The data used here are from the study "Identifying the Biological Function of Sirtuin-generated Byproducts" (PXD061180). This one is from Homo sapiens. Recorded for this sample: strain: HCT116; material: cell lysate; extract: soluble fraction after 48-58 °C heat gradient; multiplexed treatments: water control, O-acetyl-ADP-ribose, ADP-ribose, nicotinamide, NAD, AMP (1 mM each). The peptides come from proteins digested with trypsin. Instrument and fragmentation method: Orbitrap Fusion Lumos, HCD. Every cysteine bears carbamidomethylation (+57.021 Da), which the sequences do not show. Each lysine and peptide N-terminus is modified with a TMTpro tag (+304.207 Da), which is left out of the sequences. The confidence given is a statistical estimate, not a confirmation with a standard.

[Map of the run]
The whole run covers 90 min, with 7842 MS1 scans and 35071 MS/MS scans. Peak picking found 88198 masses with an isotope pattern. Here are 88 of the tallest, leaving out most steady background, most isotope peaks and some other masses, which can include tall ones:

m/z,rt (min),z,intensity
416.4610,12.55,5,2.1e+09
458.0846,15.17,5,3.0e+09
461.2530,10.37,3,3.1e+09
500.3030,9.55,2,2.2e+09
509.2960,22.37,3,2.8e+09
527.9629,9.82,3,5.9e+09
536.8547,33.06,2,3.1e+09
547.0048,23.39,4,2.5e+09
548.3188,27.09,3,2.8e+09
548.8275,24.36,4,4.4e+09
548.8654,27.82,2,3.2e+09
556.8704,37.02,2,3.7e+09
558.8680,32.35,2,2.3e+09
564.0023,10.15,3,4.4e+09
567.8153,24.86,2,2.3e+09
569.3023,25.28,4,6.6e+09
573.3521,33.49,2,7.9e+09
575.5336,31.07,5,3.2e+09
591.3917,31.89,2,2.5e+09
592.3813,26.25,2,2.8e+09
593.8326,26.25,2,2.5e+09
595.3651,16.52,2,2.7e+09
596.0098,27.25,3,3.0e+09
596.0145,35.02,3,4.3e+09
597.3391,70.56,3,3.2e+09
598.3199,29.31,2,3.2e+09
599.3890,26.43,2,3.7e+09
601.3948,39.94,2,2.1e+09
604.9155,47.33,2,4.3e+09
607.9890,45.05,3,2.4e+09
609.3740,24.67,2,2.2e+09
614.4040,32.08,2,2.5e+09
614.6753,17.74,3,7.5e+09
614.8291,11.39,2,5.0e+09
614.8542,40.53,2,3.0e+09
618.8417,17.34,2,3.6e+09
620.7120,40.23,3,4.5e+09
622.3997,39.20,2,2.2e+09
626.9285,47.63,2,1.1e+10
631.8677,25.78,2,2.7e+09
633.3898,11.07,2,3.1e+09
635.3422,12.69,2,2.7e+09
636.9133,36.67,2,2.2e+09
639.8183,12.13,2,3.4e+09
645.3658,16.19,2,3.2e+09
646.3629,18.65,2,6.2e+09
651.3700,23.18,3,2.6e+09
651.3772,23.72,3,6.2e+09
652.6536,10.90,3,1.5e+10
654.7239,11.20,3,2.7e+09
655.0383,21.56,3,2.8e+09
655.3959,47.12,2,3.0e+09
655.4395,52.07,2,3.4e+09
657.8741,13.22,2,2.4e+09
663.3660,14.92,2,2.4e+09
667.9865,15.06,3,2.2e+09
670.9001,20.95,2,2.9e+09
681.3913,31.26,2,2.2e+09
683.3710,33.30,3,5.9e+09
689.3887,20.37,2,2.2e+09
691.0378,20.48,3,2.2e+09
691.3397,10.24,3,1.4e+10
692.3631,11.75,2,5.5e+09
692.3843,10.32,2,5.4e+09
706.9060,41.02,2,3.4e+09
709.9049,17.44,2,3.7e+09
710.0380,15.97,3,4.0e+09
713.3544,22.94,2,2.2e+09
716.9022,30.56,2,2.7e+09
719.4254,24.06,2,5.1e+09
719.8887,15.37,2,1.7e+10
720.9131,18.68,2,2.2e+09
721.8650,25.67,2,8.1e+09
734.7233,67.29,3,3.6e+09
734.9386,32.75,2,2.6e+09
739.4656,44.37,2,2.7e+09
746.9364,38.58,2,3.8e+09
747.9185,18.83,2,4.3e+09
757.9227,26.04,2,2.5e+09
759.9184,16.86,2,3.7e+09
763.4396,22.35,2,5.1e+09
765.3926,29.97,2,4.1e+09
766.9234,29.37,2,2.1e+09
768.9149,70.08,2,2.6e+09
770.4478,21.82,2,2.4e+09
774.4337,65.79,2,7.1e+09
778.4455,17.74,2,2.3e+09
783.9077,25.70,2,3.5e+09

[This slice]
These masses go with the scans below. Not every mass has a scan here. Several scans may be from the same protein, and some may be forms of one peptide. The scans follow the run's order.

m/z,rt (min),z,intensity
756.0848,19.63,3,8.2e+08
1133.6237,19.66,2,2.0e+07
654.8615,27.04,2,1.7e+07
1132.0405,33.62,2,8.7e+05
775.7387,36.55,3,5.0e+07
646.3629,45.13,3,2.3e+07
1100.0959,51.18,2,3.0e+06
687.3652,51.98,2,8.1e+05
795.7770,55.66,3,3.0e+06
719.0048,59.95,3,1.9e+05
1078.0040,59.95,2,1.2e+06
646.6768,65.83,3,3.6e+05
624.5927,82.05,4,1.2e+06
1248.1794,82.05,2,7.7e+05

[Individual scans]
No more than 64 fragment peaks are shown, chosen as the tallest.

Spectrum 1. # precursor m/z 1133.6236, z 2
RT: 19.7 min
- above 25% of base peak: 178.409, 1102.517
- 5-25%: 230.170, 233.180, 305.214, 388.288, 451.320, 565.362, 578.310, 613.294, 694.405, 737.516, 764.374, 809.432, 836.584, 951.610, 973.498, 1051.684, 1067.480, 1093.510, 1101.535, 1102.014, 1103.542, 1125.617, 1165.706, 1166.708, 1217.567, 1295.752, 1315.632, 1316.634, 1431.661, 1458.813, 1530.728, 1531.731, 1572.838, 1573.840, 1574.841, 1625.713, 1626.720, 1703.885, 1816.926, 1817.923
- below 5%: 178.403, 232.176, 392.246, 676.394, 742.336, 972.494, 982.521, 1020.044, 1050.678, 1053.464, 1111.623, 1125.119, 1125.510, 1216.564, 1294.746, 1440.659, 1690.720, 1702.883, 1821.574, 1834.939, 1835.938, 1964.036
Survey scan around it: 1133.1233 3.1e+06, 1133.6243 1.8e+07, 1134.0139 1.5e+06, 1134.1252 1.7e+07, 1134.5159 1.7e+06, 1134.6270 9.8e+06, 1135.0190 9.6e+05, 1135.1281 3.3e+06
Annotated peaks:
305.21: cleaved tag
451.32: y1
565.36: y2
676.39: y3-H2O
694.41: y3
737.52: b1
809.43: y4
836.58: b2
951.61: b3
972.49: y5
973.50: y5 iso1
1050.68: b4
1101.54: y6
1125.12: precursor-NH3²⁺
1165.71: b5
1216.56: y7
1294.75: b6
1315.63: y8
1572.84: b8
ID: KVDVDEYDENK 0.99
From: Actin-related protein 2/3 complex subunit 5 (ARPC5, O15511)

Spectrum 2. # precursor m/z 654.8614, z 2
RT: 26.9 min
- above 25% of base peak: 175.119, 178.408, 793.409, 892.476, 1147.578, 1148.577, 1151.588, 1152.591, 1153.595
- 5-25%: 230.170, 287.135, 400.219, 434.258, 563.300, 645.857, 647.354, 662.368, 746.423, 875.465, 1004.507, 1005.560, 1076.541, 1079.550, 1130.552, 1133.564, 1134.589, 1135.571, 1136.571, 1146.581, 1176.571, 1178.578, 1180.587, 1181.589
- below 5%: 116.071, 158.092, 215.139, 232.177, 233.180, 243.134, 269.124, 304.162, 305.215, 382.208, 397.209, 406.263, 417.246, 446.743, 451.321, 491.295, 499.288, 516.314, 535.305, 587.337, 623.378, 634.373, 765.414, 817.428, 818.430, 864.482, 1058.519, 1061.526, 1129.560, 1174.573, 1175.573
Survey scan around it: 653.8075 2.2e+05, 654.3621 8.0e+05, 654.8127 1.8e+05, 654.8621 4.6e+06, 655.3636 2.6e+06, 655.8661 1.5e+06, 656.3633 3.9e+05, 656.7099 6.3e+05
Annotated peaks:
158.09: y1-NH3
175.12: y1
287.14: y2-NH3
304.16: y2
305.22: cleaved tag
400.22: y3-NH3
406.26: a1
417.25: y3
434.26: b1
499.29: y4-NH3
516.31: y4
535.31: a2
563.30: b2
634.37: a3
645.86: precursor-H2O²⁺
647.35: y5
662.37: b3
746.42: y6
765.41: a4
793.41: b4
864.48: a5
875.47: y7
892.48: b5
1005.56: b6
ID: EEVMVLER 0.99
From: Cyclin-K (CCNK, O75909)

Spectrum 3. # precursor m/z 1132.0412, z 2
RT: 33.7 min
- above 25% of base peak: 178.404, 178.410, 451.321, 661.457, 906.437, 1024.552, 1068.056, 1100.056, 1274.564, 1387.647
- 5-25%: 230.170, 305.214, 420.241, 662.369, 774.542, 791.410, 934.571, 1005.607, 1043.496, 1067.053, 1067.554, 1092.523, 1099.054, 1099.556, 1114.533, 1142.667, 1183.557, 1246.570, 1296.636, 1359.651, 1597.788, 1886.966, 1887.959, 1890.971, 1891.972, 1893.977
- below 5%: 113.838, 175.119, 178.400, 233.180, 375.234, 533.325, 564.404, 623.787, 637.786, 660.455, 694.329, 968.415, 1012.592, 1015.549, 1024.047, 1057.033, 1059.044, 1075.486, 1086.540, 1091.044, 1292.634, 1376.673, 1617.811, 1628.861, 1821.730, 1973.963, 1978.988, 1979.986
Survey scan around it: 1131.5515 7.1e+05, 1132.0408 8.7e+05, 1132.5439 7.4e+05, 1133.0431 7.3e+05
Annotated peaks: none made
ID: not identified

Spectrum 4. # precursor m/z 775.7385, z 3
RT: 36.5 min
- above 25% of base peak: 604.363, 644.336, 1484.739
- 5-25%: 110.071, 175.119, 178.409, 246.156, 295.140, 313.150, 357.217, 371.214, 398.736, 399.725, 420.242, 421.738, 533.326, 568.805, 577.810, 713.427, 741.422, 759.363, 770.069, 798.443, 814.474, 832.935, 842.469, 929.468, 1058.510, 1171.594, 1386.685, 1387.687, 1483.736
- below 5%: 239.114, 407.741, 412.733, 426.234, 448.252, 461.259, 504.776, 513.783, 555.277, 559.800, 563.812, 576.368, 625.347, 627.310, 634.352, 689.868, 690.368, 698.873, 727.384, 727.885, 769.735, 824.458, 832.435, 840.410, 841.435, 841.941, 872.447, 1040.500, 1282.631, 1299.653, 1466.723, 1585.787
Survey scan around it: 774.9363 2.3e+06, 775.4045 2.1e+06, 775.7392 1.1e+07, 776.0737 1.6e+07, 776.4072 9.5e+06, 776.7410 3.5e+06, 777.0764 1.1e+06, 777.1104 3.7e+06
Annotated peaks:
110.07: imm(H)
175.12: y1
239.11: int. HT
246.16: y2
295.14: int. PSQ-H2O
313.15: int. PSQ
371.21: b4²⁺
412.73: b5-H2O²⁺
420.24: b1
421.74: b5²⁺
426.23: int. PSQL
461.26: b6-H2O²⁺
504.78: b7-H2O²⁺
513.78: b7²⁺
533.33: b2
555.28: int. PSQLE
568.81: b8-H2O²⁺
576.37: a3
577.81: b8²⁺
604.36: b3
625.35: b9-H2O²⁺
627.31: y6-NH3
634.35: b9²⁺
644.34: y6
689.87: b10-H2O²⁺
690.37: b10-H2O²⁺ iso1
698.87: b10²⁺
713.43: a4
727.38: b11²⁺
727.89: b11²⁺ iso1
741.42: b4
759.36: y7
769.74: precursor-H2O³⁺
770.07: precursor-NH3³⁺
814.47: a5
824.46: b5-H2O
832.44: b13-H2O²⁺
832.94: b13-H2O²⁺ iso1
841.44: b13²⁺
841.94: b13²⁺ iso1
842.47: b5
872.45: y8
929.47: y9
1040.50: y10-H2O
1058.51: y10
1171.59: y11
1282.63: y12-NH3
1299.65: y12
1386.69: y13
1387.69: y13 iso1
1466.72: y14-NH3
1483.74: y14
1484.74: y14 iso1
ID: DLAHTPSQLEGLDPATEAR 0.99
From: Cyclin-K (CCNK, O75909)

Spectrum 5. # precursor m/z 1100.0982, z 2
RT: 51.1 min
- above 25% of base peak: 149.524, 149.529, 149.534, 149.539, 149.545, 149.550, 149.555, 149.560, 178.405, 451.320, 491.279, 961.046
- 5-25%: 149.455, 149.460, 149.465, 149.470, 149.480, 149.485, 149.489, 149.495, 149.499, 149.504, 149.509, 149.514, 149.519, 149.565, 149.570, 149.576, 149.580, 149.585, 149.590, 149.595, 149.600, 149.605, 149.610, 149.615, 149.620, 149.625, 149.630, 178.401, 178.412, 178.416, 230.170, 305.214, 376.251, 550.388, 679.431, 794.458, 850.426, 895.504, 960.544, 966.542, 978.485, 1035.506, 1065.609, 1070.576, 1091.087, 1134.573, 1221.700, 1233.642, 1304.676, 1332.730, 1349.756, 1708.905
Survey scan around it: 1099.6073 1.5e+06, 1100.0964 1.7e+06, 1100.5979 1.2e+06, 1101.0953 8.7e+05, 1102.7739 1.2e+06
Annotated peaks:
305.21: cleaved tag
376.25: b1
451.32: y1
491.28: b2
550.39: y2
679.43: y3
794.46: y4
850.43: b5
895.50: y5
966.54: y6
978.49: b6
1035.51: b7
1065.61: y7
1091.09: precursor-H2O²⁺
1134.57: b8
1221.70: y9
1233.64: b9
1304.68: b10
1332.73: y10-NH3
1349.76: y10
1708.91: y13
ID: ADPFDQGVVATDEVK 0.99
From: Zinc finger protein 618 (ZNF618, Q5T7W0)

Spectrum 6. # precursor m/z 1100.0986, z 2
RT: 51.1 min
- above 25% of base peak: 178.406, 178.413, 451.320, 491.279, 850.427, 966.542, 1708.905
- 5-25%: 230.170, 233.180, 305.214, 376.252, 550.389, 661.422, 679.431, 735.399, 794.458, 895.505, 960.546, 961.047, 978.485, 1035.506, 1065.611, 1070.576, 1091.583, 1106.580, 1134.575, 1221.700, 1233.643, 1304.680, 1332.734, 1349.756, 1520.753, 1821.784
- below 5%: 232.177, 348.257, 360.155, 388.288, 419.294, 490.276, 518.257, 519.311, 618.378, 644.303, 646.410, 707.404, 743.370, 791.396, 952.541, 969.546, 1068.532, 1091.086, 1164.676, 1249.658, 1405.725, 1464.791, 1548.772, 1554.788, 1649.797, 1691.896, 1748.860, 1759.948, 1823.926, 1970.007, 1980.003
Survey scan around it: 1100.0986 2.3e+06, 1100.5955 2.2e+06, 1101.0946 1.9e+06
Same precursor as scan 5 and at about the same time. The peaks in common include scan 5's y3, y4, y5, y6, y7, y9, y10 and y13.
Annotated peaks:
305.21: cleaved tag
348.26: a1
360.16: int. DPF
376.25: b1
451.32: y1
491.28: b2
550.39: y2
644.30: int. PFDQGV
661.42: y3-H2O
679.43: y3
707.40: a4
735.40: b4
794.46: y4
850.43: b5
895.51: y5
966.54: y6
978.49: b6
1035.51: b7
1065.61: y7
1091.09: precursor-H2O²⁺
1091.58: precursor-NH3²⁺
1106.58: a8
1134.58: b8
1164.68: y8
1221.70: y9
1233.64: b9
1304.68: b10
1332.73: y10-NH3
1349.76: y10
1405.73: b11
1464.79: y11
1520.75: b12
1649.80: b13
1708.91: y13
1748.86: b14
1823.93: y14
ID: ADPFDQGVVATDEVK 0.99
From: Zinc finger protein 618 (ZNF618, Q5T7W0)

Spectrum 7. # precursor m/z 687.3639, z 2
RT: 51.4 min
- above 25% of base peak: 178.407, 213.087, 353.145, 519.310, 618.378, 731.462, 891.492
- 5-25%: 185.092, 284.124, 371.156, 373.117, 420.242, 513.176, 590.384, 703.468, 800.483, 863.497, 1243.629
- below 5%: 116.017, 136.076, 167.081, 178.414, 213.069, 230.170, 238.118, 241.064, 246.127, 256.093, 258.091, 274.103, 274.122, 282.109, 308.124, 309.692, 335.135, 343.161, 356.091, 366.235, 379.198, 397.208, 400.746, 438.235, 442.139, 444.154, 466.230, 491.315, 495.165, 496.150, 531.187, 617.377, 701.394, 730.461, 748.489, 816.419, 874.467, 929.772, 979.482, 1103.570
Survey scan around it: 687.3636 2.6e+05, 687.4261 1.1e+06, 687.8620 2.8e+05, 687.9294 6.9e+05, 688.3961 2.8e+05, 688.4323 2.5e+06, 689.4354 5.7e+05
Annotated peaks: none made
ID: none found

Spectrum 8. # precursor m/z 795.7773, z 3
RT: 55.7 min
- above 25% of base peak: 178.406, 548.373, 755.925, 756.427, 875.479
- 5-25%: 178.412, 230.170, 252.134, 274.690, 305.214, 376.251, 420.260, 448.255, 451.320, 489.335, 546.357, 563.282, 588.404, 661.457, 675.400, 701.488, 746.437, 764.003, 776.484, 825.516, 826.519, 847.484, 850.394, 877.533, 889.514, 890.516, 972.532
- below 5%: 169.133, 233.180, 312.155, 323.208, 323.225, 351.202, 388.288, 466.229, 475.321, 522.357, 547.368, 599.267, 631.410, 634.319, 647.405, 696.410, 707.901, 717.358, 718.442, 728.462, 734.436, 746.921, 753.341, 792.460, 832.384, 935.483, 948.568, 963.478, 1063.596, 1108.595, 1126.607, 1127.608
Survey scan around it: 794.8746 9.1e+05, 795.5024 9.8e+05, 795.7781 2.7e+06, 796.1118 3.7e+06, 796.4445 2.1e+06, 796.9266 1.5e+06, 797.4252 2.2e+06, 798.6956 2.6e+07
Annotated peaks:
252.13: int. PPG
274.69: y2²⁺
305.21: cleaved tag
312.16: int. PVD
351.20: int. PGPV
376.25: b1
448.26: int. PPGPV
451.32: y1
466.23: int. PGPVD
489.34: b2
546.36: b3
548.37: y2
563.28: int. PPGPVD
599.27: int. PVDATD
647.41: a4
661.46: y3
675.40: b4
718.44: a5
746.44: b5
746.92: y12-H2O²⁺
755.93: y12²⁺
756.43: y12²⁺ iso1
776.48: y4
847.48: a6
875.48: b6
877.53: y5
948.57: y6
972.53: b7
1063.60: y7
1108.60: b9-H2O
1126.61: b9
1127.61: b9 iso1
ID: ALGEAEPPGPVDATDLPK 0.99
From: Cyclin-K (CCNK, O75909)

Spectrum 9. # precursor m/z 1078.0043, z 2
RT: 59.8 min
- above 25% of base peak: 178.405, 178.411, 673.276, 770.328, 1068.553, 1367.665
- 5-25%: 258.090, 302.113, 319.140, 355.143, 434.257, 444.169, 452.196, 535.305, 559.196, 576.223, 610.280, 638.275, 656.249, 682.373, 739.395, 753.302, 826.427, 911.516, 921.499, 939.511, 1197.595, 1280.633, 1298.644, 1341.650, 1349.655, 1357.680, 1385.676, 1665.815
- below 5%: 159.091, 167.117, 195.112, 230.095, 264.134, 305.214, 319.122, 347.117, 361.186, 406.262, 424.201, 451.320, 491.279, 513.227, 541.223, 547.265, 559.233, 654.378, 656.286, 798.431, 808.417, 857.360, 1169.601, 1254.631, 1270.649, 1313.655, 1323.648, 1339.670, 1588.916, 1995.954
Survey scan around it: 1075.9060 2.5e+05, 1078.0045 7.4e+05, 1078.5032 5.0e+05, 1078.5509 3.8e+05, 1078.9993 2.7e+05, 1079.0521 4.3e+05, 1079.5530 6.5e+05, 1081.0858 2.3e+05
Annotated peaks:
159.09: imm(W)
167.12: int. PP-CO
195.11: int. PP
230.10: int. PC-CO
258.09: int. PC
302.11: y2-NH3
305.21: cleaved tag
319.12: int. CW-CO
319.14: y2
347.12: int. CW
355.14: int. PPC
406.26: a1
434.26: b1
444.17: int. PCW
452.20: int. PPPC
535.31: b2
541.22: int. PPCW
559.20: y4-NH3
576.22: y4
638.28: int. PPPCW
654.38: a3
656.25: y5-NH3
673.28: y5
682.37: b3
739.40: b4
753.30: y6-NH3
770.33: y6
798.43: a5
808.42: b5-H2O
826.43: b5
857.36: y7
911.52: a6
921.50: b6-H2O
939.51: b6
1068.55: b7
1169.60: a8
1197.60: b8
1270.65: a9
1280.63: b9-H2O
1298.64: b9
1357.68: a10
1367.67: b10-H2O
1385.68: b10
ID: ETFGSLEETSPPPCWN 0.99
From: Zinc finger protein 618 (ZNF618, Q5T7W0)

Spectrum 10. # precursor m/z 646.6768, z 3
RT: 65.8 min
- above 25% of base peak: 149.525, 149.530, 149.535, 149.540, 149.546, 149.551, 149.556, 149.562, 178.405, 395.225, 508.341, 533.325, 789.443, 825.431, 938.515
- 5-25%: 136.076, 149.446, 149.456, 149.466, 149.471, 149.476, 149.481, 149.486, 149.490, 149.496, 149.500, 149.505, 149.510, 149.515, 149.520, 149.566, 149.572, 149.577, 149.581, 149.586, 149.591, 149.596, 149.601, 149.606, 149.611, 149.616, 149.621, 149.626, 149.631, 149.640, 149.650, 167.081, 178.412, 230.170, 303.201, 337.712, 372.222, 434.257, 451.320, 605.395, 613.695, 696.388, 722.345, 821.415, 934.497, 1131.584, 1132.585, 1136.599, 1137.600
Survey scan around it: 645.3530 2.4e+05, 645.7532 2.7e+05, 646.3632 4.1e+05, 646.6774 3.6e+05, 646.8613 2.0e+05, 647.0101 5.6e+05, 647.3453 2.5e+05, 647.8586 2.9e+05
Annotated peaks: none made
ID: no peptide assigned

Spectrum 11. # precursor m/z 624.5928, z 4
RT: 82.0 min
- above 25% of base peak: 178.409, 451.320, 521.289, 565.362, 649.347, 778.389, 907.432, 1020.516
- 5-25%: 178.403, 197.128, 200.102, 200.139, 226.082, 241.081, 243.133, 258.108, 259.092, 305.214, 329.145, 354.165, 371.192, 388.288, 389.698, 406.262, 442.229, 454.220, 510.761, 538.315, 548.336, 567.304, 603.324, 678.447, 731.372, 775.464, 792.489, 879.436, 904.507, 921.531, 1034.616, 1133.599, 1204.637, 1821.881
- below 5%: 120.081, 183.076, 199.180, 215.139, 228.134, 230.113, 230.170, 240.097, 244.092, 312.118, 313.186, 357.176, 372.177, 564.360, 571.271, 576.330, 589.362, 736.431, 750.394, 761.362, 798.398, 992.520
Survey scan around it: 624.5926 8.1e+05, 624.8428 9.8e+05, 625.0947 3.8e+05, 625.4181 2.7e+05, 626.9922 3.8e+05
Annotated peaks:
200.10: int. AQ
200.14: int. NL-CO
215.14: int. EL-CO
228.13: int. NL
230.11: int. QE-CO
240.10: int. QE-H2O
241.08: int. EE-H2O
243.13: int. EL
244.09: int. DQ
258.11: int. QE
259.09: int. EE
305.21: cleaved tag
313.19: int. LAQ
329.15: int. AQE
354.17: int. EEL-H2O
357.18: int. LEN
371.19: int. QEL
372.18: int. EEL
406.26: b1
442.23: int. LAQE
451.32: y1
521.29: b2
548.34: y2-NH3
565.36: y2
649.35: b3
678.45: y3
750.39: a4
761.36: b4-NH3
775.46: y4-NH3
778.39: b4
792.49: y4
879.44: a5
904.51: y5-NH3
907.43: b5
921.53: y5
992.52: a6
1020.52: b6
1034.62: y6
1133.60: b7
1204.64: b8
ID: TDQEELLAQELENLNK 0.99
From: 3',5'-cyclic-AMP phosphodiesterase 4A (PDE4A, P27815)

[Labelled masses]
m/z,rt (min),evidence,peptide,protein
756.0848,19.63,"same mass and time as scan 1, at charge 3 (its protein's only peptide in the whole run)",KVDVDEYDENK,ARPC5 (rests on one peptide)
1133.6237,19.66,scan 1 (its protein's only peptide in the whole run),KVDVDEYDENK,ARPC5 (rests on one peptide)
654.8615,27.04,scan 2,EEVMVLER,CCNK
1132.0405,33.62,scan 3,unassigned,-
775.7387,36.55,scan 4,DLAHTPSQLEGLDPATEAR,CCNK
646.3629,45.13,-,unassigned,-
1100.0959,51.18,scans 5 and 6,ADPFDQGVVATDEVK,ZNF618
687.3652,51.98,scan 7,unassigned,-
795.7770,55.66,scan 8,ALGEAEPPGPVDATDLPK,CCNK
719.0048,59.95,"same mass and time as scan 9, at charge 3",ETFGSLEETSPPPCWN,ZNF618
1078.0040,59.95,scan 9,ETFGSLEETSPPPCWN,ZNF618
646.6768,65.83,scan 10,unassigned,-
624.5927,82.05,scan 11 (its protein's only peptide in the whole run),TDQEELLAQELENLNK,PDE4A (rests on one peptide)
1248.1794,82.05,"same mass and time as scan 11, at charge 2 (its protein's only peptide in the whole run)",TDQEELLAQELENLNK,PDE4A (rests on one peptide)

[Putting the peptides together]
- Scans 2, 4 and 8: 3 peptides of Cyclin-K (CCNK, O75909). These scans cover residues 30-48, 138-145 and 381-398 of its 580 residues.
- Scans 5, 6 and 9: 2 peptides of Zinc finger protein 618 (ZNF618, Q5T7W0). These scans cover residues 225-239 and 680-695 of its 954 residues.